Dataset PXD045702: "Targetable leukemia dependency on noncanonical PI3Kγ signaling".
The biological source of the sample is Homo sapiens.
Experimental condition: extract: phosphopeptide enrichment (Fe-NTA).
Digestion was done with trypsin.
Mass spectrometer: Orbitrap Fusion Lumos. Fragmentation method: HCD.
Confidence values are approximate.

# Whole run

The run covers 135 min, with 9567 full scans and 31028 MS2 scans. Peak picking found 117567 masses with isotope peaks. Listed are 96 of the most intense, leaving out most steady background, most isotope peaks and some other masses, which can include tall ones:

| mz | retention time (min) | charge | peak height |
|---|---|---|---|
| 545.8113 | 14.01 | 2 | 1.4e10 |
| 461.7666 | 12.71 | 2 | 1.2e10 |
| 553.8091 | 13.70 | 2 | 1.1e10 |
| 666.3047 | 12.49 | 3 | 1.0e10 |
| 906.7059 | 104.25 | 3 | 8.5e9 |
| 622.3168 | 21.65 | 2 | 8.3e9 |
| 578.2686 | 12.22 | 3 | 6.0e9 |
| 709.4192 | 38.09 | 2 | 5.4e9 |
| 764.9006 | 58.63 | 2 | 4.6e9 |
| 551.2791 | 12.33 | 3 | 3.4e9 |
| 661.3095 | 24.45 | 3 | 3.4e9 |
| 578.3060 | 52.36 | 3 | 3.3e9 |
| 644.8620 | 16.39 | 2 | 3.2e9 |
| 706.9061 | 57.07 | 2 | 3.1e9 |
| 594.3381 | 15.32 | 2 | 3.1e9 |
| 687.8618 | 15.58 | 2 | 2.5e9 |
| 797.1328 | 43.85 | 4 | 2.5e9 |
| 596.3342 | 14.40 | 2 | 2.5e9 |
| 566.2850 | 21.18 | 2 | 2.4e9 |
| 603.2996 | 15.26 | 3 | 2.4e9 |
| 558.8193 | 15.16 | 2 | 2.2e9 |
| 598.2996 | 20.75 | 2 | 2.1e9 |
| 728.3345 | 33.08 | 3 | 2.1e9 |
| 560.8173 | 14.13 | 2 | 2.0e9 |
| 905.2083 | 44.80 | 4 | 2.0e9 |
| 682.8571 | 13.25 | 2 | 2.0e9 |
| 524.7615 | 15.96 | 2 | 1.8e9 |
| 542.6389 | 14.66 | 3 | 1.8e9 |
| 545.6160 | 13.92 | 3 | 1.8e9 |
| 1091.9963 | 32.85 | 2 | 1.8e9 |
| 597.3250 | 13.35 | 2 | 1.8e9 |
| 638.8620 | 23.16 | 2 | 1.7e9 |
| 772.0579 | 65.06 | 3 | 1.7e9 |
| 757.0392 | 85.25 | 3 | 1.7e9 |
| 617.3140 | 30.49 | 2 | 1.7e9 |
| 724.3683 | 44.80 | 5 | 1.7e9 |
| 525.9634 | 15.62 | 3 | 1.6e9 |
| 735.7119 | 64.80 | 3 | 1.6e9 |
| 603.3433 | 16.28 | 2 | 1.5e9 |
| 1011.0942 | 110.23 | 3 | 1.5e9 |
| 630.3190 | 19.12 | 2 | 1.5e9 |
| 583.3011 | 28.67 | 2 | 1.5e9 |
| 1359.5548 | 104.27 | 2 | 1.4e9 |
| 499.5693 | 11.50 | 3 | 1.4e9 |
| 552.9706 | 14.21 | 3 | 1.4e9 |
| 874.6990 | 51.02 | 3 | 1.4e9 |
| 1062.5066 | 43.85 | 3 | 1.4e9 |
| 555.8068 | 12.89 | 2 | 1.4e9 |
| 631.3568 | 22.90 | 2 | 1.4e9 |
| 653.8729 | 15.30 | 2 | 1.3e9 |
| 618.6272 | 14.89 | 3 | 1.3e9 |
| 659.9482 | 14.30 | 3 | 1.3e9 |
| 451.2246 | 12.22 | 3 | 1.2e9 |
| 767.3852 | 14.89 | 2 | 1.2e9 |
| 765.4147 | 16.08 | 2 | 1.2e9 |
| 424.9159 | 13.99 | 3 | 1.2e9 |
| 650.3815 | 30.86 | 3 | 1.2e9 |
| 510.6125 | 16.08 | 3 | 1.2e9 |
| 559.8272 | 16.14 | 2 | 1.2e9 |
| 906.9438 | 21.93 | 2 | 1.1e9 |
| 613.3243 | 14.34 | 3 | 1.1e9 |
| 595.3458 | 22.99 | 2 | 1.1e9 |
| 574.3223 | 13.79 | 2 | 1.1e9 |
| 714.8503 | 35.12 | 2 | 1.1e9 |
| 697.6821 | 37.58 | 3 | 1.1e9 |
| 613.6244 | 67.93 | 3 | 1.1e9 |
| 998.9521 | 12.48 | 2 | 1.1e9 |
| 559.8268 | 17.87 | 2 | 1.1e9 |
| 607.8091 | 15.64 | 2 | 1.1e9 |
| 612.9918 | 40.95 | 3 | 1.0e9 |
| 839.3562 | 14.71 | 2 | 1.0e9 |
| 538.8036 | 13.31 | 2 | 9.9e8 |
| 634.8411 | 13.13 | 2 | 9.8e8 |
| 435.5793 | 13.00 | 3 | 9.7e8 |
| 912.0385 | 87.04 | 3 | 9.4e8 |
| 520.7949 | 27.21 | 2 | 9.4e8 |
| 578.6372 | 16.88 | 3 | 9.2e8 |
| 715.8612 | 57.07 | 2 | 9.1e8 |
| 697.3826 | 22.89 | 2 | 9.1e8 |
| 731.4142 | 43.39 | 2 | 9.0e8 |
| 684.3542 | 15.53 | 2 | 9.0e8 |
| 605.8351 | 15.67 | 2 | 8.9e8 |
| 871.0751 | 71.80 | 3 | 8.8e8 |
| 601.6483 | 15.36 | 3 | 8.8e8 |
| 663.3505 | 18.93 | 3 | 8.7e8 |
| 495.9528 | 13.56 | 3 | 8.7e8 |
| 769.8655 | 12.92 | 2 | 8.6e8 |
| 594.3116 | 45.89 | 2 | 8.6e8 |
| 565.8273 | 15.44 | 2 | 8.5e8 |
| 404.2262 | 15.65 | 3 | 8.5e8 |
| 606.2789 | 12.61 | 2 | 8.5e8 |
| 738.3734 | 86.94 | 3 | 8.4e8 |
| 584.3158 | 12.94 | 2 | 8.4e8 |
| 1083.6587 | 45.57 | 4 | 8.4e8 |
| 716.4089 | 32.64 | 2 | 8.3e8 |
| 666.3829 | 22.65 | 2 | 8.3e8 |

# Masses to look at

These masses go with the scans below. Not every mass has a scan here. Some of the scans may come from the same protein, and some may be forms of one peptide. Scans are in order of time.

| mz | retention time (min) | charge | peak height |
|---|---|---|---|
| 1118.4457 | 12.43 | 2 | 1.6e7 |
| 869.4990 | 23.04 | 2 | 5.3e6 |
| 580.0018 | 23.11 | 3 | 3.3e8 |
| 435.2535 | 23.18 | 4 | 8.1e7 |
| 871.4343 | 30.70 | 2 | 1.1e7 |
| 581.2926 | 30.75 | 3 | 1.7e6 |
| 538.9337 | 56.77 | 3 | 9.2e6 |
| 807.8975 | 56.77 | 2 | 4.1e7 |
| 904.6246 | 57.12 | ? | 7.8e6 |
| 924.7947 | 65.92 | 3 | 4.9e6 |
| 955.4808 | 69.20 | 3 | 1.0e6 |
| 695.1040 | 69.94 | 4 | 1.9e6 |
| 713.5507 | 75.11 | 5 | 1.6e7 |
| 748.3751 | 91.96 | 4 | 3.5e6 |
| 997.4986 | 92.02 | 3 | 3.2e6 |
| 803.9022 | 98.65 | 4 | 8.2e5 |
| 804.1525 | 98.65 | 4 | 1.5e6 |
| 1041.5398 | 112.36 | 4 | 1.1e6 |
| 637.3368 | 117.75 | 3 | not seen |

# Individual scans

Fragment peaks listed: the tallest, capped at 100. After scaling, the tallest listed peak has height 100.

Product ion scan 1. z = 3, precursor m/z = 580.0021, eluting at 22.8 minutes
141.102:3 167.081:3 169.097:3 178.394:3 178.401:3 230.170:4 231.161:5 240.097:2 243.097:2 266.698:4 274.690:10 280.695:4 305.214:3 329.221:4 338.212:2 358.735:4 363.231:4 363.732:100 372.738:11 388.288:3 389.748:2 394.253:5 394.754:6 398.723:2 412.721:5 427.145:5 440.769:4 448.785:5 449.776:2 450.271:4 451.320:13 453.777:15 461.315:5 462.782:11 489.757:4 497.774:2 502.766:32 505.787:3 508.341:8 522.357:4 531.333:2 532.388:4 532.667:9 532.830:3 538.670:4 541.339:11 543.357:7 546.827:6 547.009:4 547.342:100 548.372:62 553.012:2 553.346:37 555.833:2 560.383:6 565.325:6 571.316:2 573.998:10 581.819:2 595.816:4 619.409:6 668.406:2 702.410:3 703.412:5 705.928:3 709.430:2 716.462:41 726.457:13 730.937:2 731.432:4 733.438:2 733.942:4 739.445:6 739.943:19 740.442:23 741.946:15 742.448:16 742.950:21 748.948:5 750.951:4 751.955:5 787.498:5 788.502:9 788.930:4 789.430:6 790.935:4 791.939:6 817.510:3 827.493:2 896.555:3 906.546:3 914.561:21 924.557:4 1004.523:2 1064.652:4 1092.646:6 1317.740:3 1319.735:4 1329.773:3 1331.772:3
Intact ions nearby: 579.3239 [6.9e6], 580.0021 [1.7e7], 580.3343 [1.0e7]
Ion assignments: 141.102 -> int(PA-CO); 169.097 -> int(PA); 231.161 -> b(1)++; 274.690 -> y(2)++; 280.695 -> b(2)++; 305.214 -> whole tag; 329.221 -> b(3)++; 358.735 -> y(4)++; 363.732 -> b(4)-H3PO4++; 412.721 -> b(4)++; 451.320 -> y(1); 461.315 -> b(1); 462.782 -> b(6)-H3PO4++; 502.766 -> b(6)-H2O++; 532.388 -> a(2); 543.357 -> b(2)-NH3; 546.827 -> b(8)-H3PO4++; 547.342 -> prec-H3PO4+++; 548.372 -> y(2); 560.383 -> b(2); 573.998 -> prec-H2O+++; 595.816 -> b(8)++; 619.409 -> y(3); 716.462 -> y(4); 726.457 -> b(4)-H3PO4; 817.510 -> y(5); 896.555 -> y(6)-H2O; 914.561 -> y(6); 924.557 -> b(6)-H3PO4; 1004.523 -> b(6)-H2O; 1092.646 -> b(8)-H3PO4
Candidate: (tmtpro)-RVPS(ph)PTPAPK(tmtpro)
Estimated confidence: 0.99

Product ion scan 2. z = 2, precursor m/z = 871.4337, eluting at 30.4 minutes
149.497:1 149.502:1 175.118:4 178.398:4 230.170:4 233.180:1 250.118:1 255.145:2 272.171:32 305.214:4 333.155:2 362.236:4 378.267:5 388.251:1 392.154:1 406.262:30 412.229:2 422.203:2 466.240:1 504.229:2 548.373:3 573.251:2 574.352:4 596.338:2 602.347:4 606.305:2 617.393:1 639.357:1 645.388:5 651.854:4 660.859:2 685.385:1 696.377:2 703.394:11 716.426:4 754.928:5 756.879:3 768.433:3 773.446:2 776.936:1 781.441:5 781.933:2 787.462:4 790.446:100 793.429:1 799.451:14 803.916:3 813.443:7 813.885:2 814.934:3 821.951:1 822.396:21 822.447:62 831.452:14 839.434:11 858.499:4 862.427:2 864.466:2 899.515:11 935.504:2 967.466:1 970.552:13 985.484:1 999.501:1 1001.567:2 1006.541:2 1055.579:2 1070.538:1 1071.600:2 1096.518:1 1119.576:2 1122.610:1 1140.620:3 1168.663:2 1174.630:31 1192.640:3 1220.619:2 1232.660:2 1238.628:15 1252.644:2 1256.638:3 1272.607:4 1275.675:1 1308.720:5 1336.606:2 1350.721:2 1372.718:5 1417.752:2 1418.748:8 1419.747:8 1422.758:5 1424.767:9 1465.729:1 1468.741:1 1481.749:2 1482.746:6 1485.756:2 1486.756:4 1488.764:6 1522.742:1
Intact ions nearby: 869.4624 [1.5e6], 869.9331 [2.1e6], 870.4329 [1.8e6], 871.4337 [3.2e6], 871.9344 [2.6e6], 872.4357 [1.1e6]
Ion assignments: 175.118 -> y(1); 255.145 -> y(2)-NH3; 272.171 -> y(2); 305.214 -> whole tag; 378.267 -> a(1); 406.262 -> b(1); 412.229 -> y(4)-H3PO4; 574.352 -> b(3); 617.393 -> a(4); 639.357 -> y(6)-H3PO4; 645.388 -> b(4); 716.426 -> b(5); 787.462 -> b(6); 822.447 -> prec-H3PO4++; 839.434 -> prec-CH4SO++; 858.499 -> b(7); 862.427 -> prec-H2O++; 999.501 -> y(10)-H3PO4; 1055.579 -> b(9)-CH4SO; 1070.538 -> y(11)-H3PO4; 1119.576 -> b(9); 1168.663 -> b(10)-CH4SO; 1232.660 -> b(10); 1238.628 -> y(13)-H3PO4; 1272.607 -> y(13)-CH4SO; 1336.606 -> y(13); 1372.718 -> b(12)-H3PO4
Candidate: (tmtpro)-TPAAAAAM(ox)NLAS(ph)PR
Estimated confidence: 0.99

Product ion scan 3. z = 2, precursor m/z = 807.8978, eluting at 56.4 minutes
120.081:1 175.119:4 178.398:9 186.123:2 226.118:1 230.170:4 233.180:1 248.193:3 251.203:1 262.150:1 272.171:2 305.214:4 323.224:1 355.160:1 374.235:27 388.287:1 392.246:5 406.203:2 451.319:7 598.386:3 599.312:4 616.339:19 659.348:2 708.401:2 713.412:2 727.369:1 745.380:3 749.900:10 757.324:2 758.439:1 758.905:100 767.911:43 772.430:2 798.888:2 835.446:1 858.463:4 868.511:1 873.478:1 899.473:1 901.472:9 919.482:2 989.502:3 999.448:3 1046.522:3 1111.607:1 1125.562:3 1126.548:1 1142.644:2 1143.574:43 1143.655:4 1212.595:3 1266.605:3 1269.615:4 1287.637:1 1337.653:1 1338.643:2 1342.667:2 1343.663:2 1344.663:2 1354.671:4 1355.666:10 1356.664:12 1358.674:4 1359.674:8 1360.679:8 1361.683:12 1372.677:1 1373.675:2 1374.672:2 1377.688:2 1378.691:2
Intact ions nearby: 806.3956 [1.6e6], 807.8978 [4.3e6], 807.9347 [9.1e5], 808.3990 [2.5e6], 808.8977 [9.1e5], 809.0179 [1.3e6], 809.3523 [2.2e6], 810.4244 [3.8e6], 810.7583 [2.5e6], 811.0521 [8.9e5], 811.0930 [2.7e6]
Ion assignments: 175.119 -> y(1); 262.150 -> y(2); 305.214 -> whole tag; 406.203 -> y(4); 599.312 -> y(6)-NH3; 616.339 -> y(6); 659.348 -> b(4)-H3PO4; 727.369 -> y(7)-H2O; 745.380 -> y(7); 757.324 -> b(4); 758.905 -> prec-H3PO4++; 772.430 -> b(5)-H3PO4; 798.888 -> prec-H2O++; 858.463 -> y(8); 901.472 -> b(6)-H3PO4; 989.502 -> y(9); 999.448 -> b(6); 1046.522 -> y(10); 1111.607 -> b(8)-H3PO4; 1125.562 -> y(11)-H2O; 1126.548 -> y(11)-NH3; 1143.574 -> y(11); 1266.605 -> b(9)
Candidate: (tmtpro)-S(ph)PGMLEPLGSSR
Estimated confidence: 0.99

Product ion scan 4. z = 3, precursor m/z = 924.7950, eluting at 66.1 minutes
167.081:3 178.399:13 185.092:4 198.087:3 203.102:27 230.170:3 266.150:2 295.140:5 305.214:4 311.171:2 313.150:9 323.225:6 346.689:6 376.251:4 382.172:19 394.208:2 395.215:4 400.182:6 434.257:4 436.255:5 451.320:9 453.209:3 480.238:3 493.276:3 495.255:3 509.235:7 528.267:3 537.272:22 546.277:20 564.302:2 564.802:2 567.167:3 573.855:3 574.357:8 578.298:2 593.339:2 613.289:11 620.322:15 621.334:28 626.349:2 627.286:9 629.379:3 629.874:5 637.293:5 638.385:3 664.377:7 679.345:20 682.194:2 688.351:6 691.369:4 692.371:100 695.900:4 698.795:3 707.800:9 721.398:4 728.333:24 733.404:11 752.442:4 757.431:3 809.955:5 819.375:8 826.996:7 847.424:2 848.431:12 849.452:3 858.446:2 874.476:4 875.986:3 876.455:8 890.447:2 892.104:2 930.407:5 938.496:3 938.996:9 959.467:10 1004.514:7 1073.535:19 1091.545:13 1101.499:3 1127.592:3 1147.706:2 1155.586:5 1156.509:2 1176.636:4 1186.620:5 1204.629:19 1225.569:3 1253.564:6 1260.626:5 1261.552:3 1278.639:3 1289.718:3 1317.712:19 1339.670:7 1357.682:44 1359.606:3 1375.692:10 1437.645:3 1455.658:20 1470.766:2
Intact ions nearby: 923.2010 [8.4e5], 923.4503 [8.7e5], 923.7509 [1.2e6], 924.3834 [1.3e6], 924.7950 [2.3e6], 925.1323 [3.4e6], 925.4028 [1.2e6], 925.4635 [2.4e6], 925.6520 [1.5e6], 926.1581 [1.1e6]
Ion assignments: 185.092 -> y(2)-H2O; 203.102 -> y(2); 266.150 -> int(PPA); 295.140 -> int(PSQ-H2O); 305.214 -> whole tag; 313.150 -> int(PSQ); 394.208 -> int(PPAQ); 400.182 -> int(PSQS); 436.255 -> b(1); 493.276 -> b(2); 509.235 -> int(PPAQD); 593.339 -> a(3); 621.334 -> b(3); 626.349 -> int(PSQSLL); 637.293 -> int(PPAQDQ); 664.377 -> a(4); 679.345 -> y(13)-H3PO4++; 692.371 -> b(4); 721.398 -> y(7)-H3PO4; 728.333 -> y(13)++; 819.375 -> y(7); 849.452 -> y(8)-H3PO4; 858.446 -> b(6)-H2O; 876.455 -> b(6); 930.407 -> y(8)-NH3; 1004.514 -> b(7); 1073.535 -> b(8)-H2O; 1091.545 -> b(8); 1176.636 -> a(9); 1186.620 -> b(9)-H2O; 1204.629 -> b(9); 1260.626 -> y(12)-H3PO4; 1261.552 -> y(11); 1289.718 -> a(10); 1317.712 -> b(10); 1357.682 -> y(13)-H3PO4; 1437.645 -> y(13)-H2O; 1455.658 -> y(13); 1470.766 -> y(14)-H3PO4
Candidate: (tmtpro)-MGQAPSQSLLPPAQDQPRS(ph)PVPS
Estimated confidence: 0.99

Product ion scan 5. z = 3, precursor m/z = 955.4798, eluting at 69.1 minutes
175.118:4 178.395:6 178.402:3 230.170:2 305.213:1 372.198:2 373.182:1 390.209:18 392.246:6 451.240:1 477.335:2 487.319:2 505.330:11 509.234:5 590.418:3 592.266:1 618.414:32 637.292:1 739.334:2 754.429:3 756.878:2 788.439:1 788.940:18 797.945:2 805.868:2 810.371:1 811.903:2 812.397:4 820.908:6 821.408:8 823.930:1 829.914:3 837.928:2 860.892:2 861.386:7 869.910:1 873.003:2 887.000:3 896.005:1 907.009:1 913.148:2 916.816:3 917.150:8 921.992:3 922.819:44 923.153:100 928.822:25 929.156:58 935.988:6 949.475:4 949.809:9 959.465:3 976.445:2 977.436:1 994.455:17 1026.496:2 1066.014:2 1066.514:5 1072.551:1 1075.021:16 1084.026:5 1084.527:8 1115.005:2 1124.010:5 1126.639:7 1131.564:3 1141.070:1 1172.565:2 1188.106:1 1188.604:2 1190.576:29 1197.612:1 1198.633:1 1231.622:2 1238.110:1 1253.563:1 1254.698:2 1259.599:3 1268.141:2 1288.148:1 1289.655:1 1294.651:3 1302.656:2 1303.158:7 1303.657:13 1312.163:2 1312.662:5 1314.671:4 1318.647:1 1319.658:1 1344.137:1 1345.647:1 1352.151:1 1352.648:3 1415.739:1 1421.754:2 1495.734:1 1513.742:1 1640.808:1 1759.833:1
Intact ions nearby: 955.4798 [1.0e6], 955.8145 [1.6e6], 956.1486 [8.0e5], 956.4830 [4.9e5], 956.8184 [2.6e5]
Ion assignments: 175.118 -> y(1); 305.213 -> whole tag; 372.198 -> y(3)-H2O; 373.182 -> y(3)-NH3; 390.209 -> y(3); 392.246 -> b(1); 477.335 -> a(2); 487.319 -> b(2)-H2O; 505.330 -> b(2); 509.234 -> int(PPAQD); 590.418 -> a(3); 592.266 -> y(5); 618.414 -> b(3); 637.292 -> int(PPAQDQ); 739.334 -> y(6); 754.429 -> b(11)++; 756.878 -> y(14)-H3PO4++; 788.940 -> b(12)-H3PO4++; 805.868 -> y(14)++; 810.371 -> y(7); 820.908 -> y(15)-H3PO4++; 821.408 -> y(15)-H3PO4++ isotope; 837.928 -> b(12)++; 860.892 -> y(15)-H2O++; 861.386 -> y(15)-NH3++; 887.000 -> b(14)-H3PO4++; 922.819 -> prec-H3PO4+++; 923.153 -> prec-H3PO4+++ isotope; 935.988 -> b(14)++; 949.475 -> prec-H2O+++; 949.809 -> prec-NH3+++; 976.445 -> y(9)-H2O; 977.436 -> y(9)-NH3; 994.455 -> y(9); 1026.496 -> y(19)-H3PO4++; 1075.021 -> y(20)-H3PO4++; 1115.005 -> y(20)-H2O++; 1124.010 -> y(20)++; 1126.639 -> b(8); 1131.564 -> y(21)-H3PO4++; 1172.565 -> y(11)-H2O; 1188.106 -> y(22)-H3PO4++; 1188.604 -> y(22)-H3PO4++ isotope; 1190.576 -> y(11); 1238.110 -> b(20)++; 1254.698 -> b(9); 1259.599 -> y(12)-H3PO4; 1345.647 -> b(22)++; 1640.808 -> y(15)-H3PO4
Candidate: (tmtpro)-SLLPPAQDQPRS(ph)PVPSAFSDQSR
Estimated confidence: 0.99

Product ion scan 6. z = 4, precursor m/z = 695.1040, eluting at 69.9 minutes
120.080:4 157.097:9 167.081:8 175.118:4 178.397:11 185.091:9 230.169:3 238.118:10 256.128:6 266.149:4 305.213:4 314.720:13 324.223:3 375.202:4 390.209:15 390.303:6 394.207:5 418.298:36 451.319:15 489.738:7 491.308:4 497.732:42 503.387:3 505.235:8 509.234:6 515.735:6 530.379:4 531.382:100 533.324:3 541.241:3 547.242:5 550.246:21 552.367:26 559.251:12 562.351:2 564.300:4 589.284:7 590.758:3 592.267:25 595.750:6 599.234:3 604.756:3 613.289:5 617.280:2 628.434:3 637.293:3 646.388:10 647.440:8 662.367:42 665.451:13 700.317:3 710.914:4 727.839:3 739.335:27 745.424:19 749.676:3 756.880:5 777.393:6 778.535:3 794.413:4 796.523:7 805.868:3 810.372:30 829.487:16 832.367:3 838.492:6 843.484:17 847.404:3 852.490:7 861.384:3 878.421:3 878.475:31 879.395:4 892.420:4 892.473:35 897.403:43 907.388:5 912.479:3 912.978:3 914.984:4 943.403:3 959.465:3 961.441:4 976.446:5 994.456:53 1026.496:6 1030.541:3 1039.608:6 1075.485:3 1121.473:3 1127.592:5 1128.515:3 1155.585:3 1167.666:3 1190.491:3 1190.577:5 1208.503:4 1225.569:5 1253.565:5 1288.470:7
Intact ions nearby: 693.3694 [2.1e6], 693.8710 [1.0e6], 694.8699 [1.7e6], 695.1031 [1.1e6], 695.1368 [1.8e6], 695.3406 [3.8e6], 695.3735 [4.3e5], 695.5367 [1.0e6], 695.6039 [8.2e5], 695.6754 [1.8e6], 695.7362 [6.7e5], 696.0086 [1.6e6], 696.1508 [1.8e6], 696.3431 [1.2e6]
Relative to scan 5, this peptide measures about 87.03 Da lighter. Shared peaks include that scan's y(1), y(3), y(5), y(6), y(7), y(9), y(11) and y(14)++. Moved by the same mass, divided by the ion's charge: scan 5's b(2) to 418.298 (b(1) here), b(3) to 531.382 (b(2) here), b(8) to 1039.608 (b(7) here), b(9) to 1167.666 (b(8) here), b(11)++ to 710.914 (b(10)++ here).
Ion assignments: 120.080 -> imm. F; 157.097 -> int(PS-CO); 167.081 -> int(PS-H2O); 175.118 -> y(1); 185.091 -> int(PS); 238.118 -> int(PSA-H2O); 256.128 -> int(PSA); 266.149 -> int(PPA); 305.213 -> whole tag; 390.209 -> y(3); 390.303 -> a(1); 394.207 -> int(PPAQ); 418.298 -> b(1); 497.732 -> y(9)++; 503.387 -> a(2); 505.235 -> y(4); 509.234 -> int(PPAQD); 531.382 -> b(2); 592.267 -> y(5); 617.280 -> int(PRS(ph)PV); 628.434 -> b(3); 637.293 -> int(PPAQDQ); 710.914 -> b(10)++; 739.335 -> y(6); 745.424 -> b(11)-H3PO4++; 749.676 -> y(20)+++; 756.880 -> y(14)-H3PO4++; 794.413 -> b(11)++; 796.523 -> b(5); 805.868 -> y(14)++; 810.372 -> y(7); 843.484 -> b(13)-H3PO4++; 861.384 -> y(15)-NH3++; 878.421 -> y(16)-H3PO4++; 879.395 -> y(8)-H2O; 892.473 -> b(13)++; 897.403 -> y(8); 976.446 -> y(9)-H2O; 994.456 -> y(9); 1026.496 -> y(19)-H3PO4++; 1039.608 -> b(7); 1075.485 -> y(19)++; 1167.666 -> b(8); 1190.577 -> y(11)
Candidate: (tmtpro)-LLPPAQDQPRS(ph)PVPSAFSDQSR
Estimated confidence: 0.99

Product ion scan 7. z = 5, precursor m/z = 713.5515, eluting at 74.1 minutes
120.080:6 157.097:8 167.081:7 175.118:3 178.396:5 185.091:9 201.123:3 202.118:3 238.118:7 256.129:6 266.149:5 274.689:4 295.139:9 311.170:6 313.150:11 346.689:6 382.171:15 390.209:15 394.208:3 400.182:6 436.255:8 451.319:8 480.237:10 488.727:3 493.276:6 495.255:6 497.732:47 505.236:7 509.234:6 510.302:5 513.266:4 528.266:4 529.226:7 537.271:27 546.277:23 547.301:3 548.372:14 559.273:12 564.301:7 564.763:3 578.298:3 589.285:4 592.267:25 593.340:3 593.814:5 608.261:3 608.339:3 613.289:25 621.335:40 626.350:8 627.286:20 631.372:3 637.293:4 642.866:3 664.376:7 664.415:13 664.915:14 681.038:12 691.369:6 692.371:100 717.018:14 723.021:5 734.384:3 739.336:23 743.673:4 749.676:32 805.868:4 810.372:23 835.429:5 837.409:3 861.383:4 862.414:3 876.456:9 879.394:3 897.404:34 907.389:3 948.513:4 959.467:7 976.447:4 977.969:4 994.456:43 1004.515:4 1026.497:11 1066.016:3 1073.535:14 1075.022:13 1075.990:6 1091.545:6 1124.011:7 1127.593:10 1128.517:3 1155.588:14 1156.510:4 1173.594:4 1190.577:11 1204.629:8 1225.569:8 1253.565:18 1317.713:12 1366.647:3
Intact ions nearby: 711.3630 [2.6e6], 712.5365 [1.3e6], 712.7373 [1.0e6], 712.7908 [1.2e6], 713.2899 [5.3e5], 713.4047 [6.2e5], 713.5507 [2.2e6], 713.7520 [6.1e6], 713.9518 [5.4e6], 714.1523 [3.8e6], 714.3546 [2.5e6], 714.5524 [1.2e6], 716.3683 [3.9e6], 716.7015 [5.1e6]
Compared with scan 5, the neutral mass is about 699.30 Da heavier. Shared peaks include scan 5's y(3), y(5), y(6), y(7), y(9), y(11), y(14)++ and y(20)++. Moved by the same mass: scan 5's b(1) to 1091.545 (b(8) here), b(2) to 1204.629 (b(9) here), b(3) to 1317.713 (b(10) here).
Ion assignments: 120.080 -> imm. F; 157.097 -> int(PS-CO); 167.081 -> int(PS-H2O); 175.118 -> y(1); 185.091 -> int(PS); 201.123 -> int(SL); 238.118 -> int(APS-H2O); 256.129 -> int(APS); 266.149 -> int(PPA); 295.139 -> int(PSQ-H2O); 313.150 -> int(PSQ); 390.209 -> y(3); 394.208 -> int(PPAQ); 400.182 -> int(PSQS); 436.255 -> b(1); 488.727 -> y(9)-H2O++; 493.276 -> b(2); 497.732 -> y(9)++; 505.236 -> y(4); 509.234 -> int(PPAQD); 513.266 -> int(PSQSL); 592.267 -> y(5); 593.340 -> a(3); 621.335 -> b(3); 626.350 -> int(PSQSLL); 637.293 -> int(PPAQDQ); 664.376 -> a(4); 692.371 -> b(4); 739.336 -> y(6); 749.676 -> y(20)+++; 805.868 -> y(14)++; 810.372 -> y(7); 861.383 -> y(15)-NH3++; 876.456 -> b(6); 879.394 -> y(8)-H2O; 897.404 -> y(8); 976.447 -> y(9)-H2O; 977.969 -> y(18)-H3PO4++; 994.456 -> y(9); 1004.515 -> b(7); 1026.497 -> y(19)-H3PO4++; 1073.535 -> b(8)-H2O; 1075.022 -> y(20)-H3PO4++; 1091.545 -> b(8); 1124.011 -> y(20)++; 1190.577 -> y(11); 1204.629 -> b(9); 1317.713 -> b(10)
Candidate: (tmtpro)-MGQAPSQSLLPPAQDQPRS(ph)PVPSAFSDQSR
Estimated confidence: 0.99

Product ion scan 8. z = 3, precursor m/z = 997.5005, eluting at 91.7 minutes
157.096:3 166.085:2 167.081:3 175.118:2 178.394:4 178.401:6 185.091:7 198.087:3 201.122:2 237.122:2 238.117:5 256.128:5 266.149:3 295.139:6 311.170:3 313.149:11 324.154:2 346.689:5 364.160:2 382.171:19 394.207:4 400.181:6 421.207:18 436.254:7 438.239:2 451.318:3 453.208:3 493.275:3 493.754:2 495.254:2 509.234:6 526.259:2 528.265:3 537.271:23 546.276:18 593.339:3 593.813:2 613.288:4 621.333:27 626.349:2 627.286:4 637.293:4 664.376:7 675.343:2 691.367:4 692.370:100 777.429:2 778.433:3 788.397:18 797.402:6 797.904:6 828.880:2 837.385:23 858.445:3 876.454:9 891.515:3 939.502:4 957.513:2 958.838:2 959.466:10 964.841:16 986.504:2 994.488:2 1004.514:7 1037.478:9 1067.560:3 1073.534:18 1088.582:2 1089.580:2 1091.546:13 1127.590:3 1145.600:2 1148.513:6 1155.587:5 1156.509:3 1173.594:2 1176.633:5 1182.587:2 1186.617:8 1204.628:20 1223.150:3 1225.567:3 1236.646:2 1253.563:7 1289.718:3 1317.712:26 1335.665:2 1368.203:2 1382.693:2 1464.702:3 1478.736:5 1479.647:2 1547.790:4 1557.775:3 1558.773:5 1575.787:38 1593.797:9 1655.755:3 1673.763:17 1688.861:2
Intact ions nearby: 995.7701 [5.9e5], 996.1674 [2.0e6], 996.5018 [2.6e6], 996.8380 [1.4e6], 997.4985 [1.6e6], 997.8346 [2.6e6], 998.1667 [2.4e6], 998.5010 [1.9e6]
Relative to scan 4, the neutral mass is about 218.12 Da heavier. Shared peaks include scan 4's b(2), b(3), b(4), b(6), b(7), b(8), b(9) and b(10). Shifted by that mass, divided by the ion's charge: that scan's y(7) to 1037.478 (y(9) here), y(11) to 1479.647 (y(13) here), y(13) to 1673.763 (y(15) here), y(13)++ to 837.385 (y(15)++ here).
Ion assignments: 157.096 -> int(PS-CO); 166.085 -> y(1); 167.081 -> int(PS-H2O); 185.091 -> int(PS); 201.122 -> int(SL); 237.122 -> y(2); 238.117 -> int(APS-H2O); 256.128 -> int(APS); 266.149 -> int(PPA); 295.139 -> int(PSQ-H2O); 313.149 -> int(PSQ); 324.154 -> y(3); 394.207 -> int(PPAQ); 400.181 -> int(PSQS); 421.207 -> y(4); 436.254 -> b(1); 493.275 -> b(2); 509.234 -> int(PPAQD); 593.339 -> a(3); 621.333 -> b(3); 626.349 -> int(PSQSLL); 637.293 -> int(PPAQDQ); 664.376 -> a(4); 675.343 -> b(4)-NH3; 692.370 -> b(4); 788.397 -> y(15)-H3PO4++; 828.880 -> y(15)-NH3++; 837.385 -> y(15)++; 858.445 -> b(6)-H2O; 876.454 -> b(6); 939.502 -> y(9)-H3PO4; 964.841 -> prec-H3PO4+++; 986.504 -> b(7)-H2O; 1004.514 -> b(7); 1037.478 -> y(9); 1067.560 -> y(10)-H3PO4; 1073.534 -> b(8)-H2O; 1091.546 -> b(8); 1148.513 -> y(10)-NH3; 1176.633 -> a(9); 1182.587 -> y(11)-H3PO4; 1186.617 -> b(9)-H2O; 1204.628 -> b(9); 1236.646 -> b(21)-H3PO4++; 1289.718 -> a(10); 1317.712 -> b(10); 1478.736 -> y(14)-H3PO4; 1479.647 -> y(13); 1575.787 -> y(15)-H3PO4; 1655.755 -> y(15)-H2O; 1673.763 -> y(15); 1688.861 -> y(16)-H3PO4
Candidate: (tmtpro)-MGQAPSQSLLPPAQDQPRS(ph)PVPSAF
Estimated confidence: 0.99

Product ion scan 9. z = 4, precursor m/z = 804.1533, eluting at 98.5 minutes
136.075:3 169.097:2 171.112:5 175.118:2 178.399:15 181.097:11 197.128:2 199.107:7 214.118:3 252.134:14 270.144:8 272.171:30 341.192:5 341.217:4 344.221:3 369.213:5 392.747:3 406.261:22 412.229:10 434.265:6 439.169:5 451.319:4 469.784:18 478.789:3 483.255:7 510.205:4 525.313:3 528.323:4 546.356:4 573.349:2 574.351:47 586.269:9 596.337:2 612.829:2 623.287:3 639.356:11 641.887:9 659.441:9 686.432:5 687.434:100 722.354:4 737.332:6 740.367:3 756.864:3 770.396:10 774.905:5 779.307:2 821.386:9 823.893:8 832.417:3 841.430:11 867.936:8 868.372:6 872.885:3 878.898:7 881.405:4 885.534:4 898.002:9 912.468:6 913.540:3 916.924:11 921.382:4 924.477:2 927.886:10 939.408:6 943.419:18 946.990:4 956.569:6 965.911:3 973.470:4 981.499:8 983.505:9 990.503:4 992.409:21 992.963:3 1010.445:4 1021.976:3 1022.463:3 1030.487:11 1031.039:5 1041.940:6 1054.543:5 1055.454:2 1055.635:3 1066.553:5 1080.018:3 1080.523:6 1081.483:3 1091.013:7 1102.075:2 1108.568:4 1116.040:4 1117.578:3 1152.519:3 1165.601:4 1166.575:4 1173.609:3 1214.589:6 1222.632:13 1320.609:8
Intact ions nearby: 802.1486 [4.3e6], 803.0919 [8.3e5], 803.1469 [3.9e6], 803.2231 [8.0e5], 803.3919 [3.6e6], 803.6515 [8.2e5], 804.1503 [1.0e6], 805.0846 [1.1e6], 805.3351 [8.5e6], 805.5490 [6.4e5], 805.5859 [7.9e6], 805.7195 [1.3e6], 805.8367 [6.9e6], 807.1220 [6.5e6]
Ion assignments: 169.097 -> int(PA); 171.112 -> int(AV); 175.118 -> y(1); 181.097 -> int(PT-H2O); 199.107 -> int(PT); 214.118 -> int(VN); 252.134 -> int(PTA-H2O); 270.144 -> int(PTA); 272.171 -> y(2); 341.192 -> y(3)-H3PO4; 369.213 -> int(PTAV); 406.261 -> b(1); 412.229 -> y(4)-H3PO4; 439.169 -> y(3); 483.255 -> int(PTAVN); 510.205 -> y(4); 525.313 -> y(5)-H3PO4; 546.356 -> a(3); 574.351 -> b(3); 596.337 -> int(PTAVNL); 623.287 -> y(5); 639.356 -> y(6)-H3PO4; 659.441 -> a(4); 687.434 -> b(4); 737.332 -> y(6); 770.396 -> y(7)-H3PO4; 823.893 -> y(16)-H3PO4++; 841.430 -> y(8)-H3PO4; 868.372 -> y(7); 872.885 -> y(16)++; 881.405 -> y(17)-H3PO4++; 885.534 -> b(6); 898.002 -> b(15)-H3PO4++; 912.468 -> y(9)-H3PO4; 916.924 -> y(18)-H3PO4++; 921.382 -> y(17)-H2O++; 939.408 -> y(8); 946.990 -> b(15)++; 956.569 -> b(7); 965.911 -> y(18)++; 973.470 -> y(19)-H3PO4++; 983.505 -> y(10)-H3PO4; 1010.445 -> y(9); 1022.463 -> y(19)++; 1030.487 -> y(20)-H3PO4++; 1031.039 -> b(17)++; 1054.543 -> y(11)-H3PO4; 1055.635 -> b(8); 1066.553 -> b(18)++; 1080.018 -> y(21)-H3PO4++; 1080.523 -> y(21)-H3PO4++ isotope; 1081.483 -> y(10); 1102.075 -> b(19)++; 1152.519 -> y(11); 1214.589 -> y(24)-H3PO4++; 1222.632 -> y(13)-H3PO4; 1320.609 -> y(13)
Candidate: (tmtpro)-TPAIPTAVNLADSRT(ph)PAAAAAMNLAS(ph)PR at M+1
Estimated confidence: 0.50
Alternatives: (tmtpro)-TPAIPTAVNLADS(ph)RTPAAAAAMNLAS(ph)PR at M+1 (0.50)
Positional isomers that this scan does not fully resolve.

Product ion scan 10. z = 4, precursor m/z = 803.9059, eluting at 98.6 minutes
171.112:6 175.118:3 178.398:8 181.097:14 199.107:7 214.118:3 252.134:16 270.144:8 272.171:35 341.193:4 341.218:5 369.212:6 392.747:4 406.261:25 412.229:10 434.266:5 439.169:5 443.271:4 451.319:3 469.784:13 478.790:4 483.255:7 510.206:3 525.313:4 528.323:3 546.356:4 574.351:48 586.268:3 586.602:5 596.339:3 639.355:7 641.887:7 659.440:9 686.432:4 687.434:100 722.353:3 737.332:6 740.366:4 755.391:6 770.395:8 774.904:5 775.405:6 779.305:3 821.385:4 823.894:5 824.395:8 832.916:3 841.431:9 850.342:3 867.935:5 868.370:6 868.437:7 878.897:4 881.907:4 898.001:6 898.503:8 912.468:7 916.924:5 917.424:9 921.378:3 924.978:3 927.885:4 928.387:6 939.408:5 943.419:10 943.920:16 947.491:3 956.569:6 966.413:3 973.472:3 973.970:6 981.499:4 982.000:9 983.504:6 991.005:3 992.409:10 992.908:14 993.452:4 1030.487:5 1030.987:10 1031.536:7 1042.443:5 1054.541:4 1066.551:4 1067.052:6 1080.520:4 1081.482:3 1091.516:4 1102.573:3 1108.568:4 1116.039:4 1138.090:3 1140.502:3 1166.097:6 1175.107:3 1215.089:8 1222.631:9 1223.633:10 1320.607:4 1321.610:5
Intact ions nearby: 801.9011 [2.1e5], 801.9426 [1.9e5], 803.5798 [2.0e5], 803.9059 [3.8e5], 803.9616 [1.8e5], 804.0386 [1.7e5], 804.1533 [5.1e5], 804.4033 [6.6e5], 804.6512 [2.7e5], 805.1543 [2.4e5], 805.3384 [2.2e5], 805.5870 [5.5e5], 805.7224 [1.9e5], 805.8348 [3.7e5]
Against scan 2, this peptide measures about 1470.74 Da heavier. Recurring here: scan 2's b(1), b(3), y(1) and y(2).
Ion assignments: 171.112 -> int(AV); 175.118 -> y(1); 181.097 -> int(PT-H2O); 199.107 -> int(PT); 214.118 -> int(VN); 252.134 -> int(PTA-H2O); 270.144 -> int(PTA); 272.171 -> y(2); 341.193 -> y(3)-H3PO4; 369.212 -> int(PTAV); 406.261 -> b(1); 412.229 -> y(4)-H3PO4; 439.169 -> y(3); 483.255 -> int(PTAVN); 510.206 -> y(4); 525.313 -> y(5)-H3PO4; 546.356 -> a(3); 574.351 -> b(3); 596.339 -> int(PTAVNL); 639.355 -> y(6)-H3PO4; 659.440 -> a(4); 687.434 -> b(4); 737.332 -> y(6); 770.395 -> y(7)-H3PO4; 823.894 -> y(16)-H3PO4++; 824.395 -> y(16)-H3PO4++ isotope; 841.431 -> y(8)-H3PO4; 868.370 -> y(7); 898.001 -> b(15)-H3PO4++; 898.503 -> b(15)-H3PO4++ isotope; 912.468 -> y(9)-H3PO4; 916.924 -> y(18)-H3PO4++; 917.424 -> y(18)-H3PO4++ isotope; 939.408 -> y(8); 956.569 -> b(7); 973.472 -> y(19)-H3PO4++; 973.970 -> y(19)-H3PO4++ isotope; 983.504 -> y(10)-H3PO4; 1030.487 -> y(20)-H3PO4++; 1030.987 -> y(20)-H3PO4++ isotope; 1054.541 -> y(11)-H3PO4; 1066.551 -> b(18)++; 1067.052 -> b(18)++ isotope; 1081.482 -> y(10); 1222.631 -> y(13)-H3PO4; 1223.633 -> y(13)-H3PO4 isotope; 1320.607 -> y(13); 1321.610 -> y(13) isotope
Candidate: (tmtpro)-TPAIPTAVNLADSRT(ph)PAAAAAMNLAS(ph)PR
Estimated confidence: 0.60
Alternatives: (tmtpro)-TPAIPTAVNLADS(ph)RTPAAAAAMNLAS(ph)PR (0.35)
Positional isomers that this scan does not fully resolve.

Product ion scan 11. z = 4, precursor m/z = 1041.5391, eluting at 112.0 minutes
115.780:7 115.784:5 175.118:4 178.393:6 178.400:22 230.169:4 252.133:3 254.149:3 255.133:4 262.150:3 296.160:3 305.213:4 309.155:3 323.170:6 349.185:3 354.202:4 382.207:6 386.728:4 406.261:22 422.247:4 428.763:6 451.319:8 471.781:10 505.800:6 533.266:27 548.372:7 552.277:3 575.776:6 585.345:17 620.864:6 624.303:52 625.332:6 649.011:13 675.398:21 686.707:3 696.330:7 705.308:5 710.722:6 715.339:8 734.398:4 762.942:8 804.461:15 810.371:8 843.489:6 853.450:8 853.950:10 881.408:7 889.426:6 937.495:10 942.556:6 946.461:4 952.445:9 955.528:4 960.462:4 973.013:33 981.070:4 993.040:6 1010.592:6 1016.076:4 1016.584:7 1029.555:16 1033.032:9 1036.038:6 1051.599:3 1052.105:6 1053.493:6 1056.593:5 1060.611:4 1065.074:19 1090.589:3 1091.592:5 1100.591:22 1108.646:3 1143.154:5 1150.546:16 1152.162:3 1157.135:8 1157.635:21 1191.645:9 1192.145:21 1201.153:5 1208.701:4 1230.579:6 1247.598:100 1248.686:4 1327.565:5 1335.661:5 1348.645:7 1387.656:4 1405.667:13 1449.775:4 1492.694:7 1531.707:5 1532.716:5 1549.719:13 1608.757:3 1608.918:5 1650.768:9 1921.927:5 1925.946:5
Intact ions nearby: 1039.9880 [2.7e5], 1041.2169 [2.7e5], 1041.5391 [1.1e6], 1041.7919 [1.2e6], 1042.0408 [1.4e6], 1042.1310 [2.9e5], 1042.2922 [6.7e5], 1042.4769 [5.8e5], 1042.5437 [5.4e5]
Ion assignments: 175.118 -> y(1); 262.150 -> y(2); 296.160 -> int(TPP); 305.213 -> whole tag; 349.185 -> y(3); 382.207 -> int(PAVN); 406.261 -> b(1); 533.266 -> y(5); 552.277 -> int(PPTAAN); 575.776 -> y(11)++; 624.303 -> y(12)++; 675.398 -> b(4); 696.330 -> y(6); 762.942 -> b(13)++; 804.461 -> b(14)-H3PO4++; 810.371 -> y(7); 843.489 -> b(6); 853.450 -> b(14)++; 853.950 -> b(14)++ isotope; 881.408 -> y(8); 937.495 -> b(16)++; 942.556 -> b(7); 952.445 -> y(9); 973.013 -> b(17)++; 1016.076 -> b(19)-H3PO4++; 1016.584 -> b(19)-H3PO4++ isotope; 1029.555 -> b(18)++; 1051.599 -> b(20)-H3PO4++; 1052.105 -> b(20)-H3PO4++ isotope; 1053.493 -> y(10); 1056.593 -> b(8); 1065.074 -> b(19)++; 1091.592 -> b(20)-H2O++; 1100.591 -> b(20)++; 1150.546 -> y(11); 1157.135 -> b(21)++; 1157.635 -> b(21)++ isotope; 1191.645 -> b(22)-H2O++; 1192.145 -> b(22)-NH3++; 1230.579 -> y(12)-NH3; 1247.598 -> y(12); 1248.686 -> b(23)-NH3++; 1348.645 -> y(13); 1387.656 -> y(14)-H2O; 1405.667 -> y(14); 1449.775 -> b(28)-H2O++; 1492.694 -> y(15); 1531.707 -> y(16)-H2O; 1532.716 -> y(16)-H2O isotope; 1549.719 -> y(16); 1650.768 -> y(17)
Candidate: (tmtpro)-TPTAPAVNLAGART(ph)PAALAALSLTGSGTPPTAANYPSSSR
Estimated confidence: 0.99

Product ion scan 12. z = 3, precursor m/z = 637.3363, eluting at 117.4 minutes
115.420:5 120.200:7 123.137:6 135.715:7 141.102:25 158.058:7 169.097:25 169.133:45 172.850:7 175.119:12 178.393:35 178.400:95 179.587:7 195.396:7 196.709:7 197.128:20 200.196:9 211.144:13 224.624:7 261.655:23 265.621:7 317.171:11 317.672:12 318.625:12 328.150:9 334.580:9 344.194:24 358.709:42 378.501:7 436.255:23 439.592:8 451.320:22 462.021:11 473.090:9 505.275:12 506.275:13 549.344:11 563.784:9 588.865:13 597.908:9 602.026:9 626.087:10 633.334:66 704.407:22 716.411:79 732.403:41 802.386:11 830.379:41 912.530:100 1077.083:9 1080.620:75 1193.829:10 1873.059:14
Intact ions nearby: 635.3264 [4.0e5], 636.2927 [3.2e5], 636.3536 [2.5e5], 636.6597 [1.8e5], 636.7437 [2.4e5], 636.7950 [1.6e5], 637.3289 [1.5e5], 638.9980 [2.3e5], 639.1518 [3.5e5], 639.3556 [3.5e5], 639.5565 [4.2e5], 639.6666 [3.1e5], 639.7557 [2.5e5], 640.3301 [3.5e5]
Ion assignments: 141.102 -> int(PA-CO); 169.097 -> int(PA); 169.133 -> int(VP-CO); 175.119 -> y(1); 197.128 -> int(VP); 211.144 -> int(PL); 358.709 -> y(6)++; 436.255 -> b(1); 505.275 -> b(2)-H3PO4; 506.275 -> y(4); 633.334 -> b(3)-H3PO4; 716.411 -> y(6); 732.403 -> b(4)-H3PO4; 802.386 -> a(4); 830.379 -> b(4); 912.530 -> y(8); 1080.620 -> y(10)
Candidate: (tmtpro)-MS(ph)QVPAPVPLMSLR
Estimated confidence: 0.99

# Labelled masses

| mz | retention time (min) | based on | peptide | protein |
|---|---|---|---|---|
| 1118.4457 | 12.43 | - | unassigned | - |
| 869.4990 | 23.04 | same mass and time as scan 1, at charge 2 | (tmtpro)-RVPS(ph)PTPAPK(tmtpro) | SRRM2 |
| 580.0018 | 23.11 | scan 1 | (tmtpro)-RVPS(ph)PTPAPK(tmtpro) | SRRM2 |
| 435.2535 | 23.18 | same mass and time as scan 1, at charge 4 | (tmtpro)-RVPS(ph)PTPAPK(tmtpro) | SRRM2 |
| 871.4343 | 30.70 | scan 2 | (tmtpro)-TPAAAAAM(ox)NLAS(ph)PR | SRRM2 |
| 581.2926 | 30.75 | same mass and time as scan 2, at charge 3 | (tmtpro)-TPAAAAAM(ox)NLAS(ph)PR | SRRM2 |
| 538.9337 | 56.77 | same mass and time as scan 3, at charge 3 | (tmtpro)-S(ph)PGMLEPLGSSR | SRRM2 |
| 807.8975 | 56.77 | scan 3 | (tmtpro)-S(ph)PGMLEPLGSSR | SRRM2 |
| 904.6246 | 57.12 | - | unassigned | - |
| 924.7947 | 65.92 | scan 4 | (tmtpro)-MGQAPSQSLLPPAQDQPRS(ph)PVPS | SRRM2 |
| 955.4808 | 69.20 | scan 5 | (tmtpro)-SLLPPAQDQPRS(ph)PVPSAFSDQSR | SRRM2 |
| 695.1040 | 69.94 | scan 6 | (tmtpro)-LLPPAQDQPRS(ph)PVPSAFSDQSR | SRRM2 |
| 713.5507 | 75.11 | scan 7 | (tmtpro)-MGQAPSQSLLPPAQDQPRS(ph)PVPSAFSDQSR | SRRM2 |
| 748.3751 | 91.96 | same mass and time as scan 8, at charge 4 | (tmtpro)-MGQAPSQSLLPPAQDQPRS(ph)PVPSAF | SRRM2 |
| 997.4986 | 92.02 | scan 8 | (tmtpro)-MGQAPSQSLLPPAQDQPRS(ph)PVPSAF | SRRM2 |
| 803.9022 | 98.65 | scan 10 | (tmtpro)-TPAIPTAVNLADSRT(ph)PAAAAAMNLAS(ph)PR (site uncertain) | SRRM2 |
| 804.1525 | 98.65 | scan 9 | (tmtpro)-TPAIPTAVNLADSRT(ph)PAAAAAMNLAS(ph)PR at M+1 (site uncertain) | SRRM2 |
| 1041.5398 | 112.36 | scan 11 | (tmtpro)-TPTAPAVNLAGART(ph)PAALAALSLTGSGTPPTAANYPSSSR | SRRM2 |
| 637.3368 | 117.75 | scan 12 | (tmtpro)-MS(ph)QVPAPVPLMSLR | SRRM2 |

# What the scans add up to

- Scans 1, 2, 3, 4, 5, 6, 7, 8, 9, 10, 11 and 12: 11 peptides of Serine/arginine repetitive matrix protein 2 (SRRM2, Q9UQ35). These scans cover residues 2132-2143, 2208-2221, 2247-2274, 2289-2328, 2431-2460 and 2578-2587 of its 2752 residues.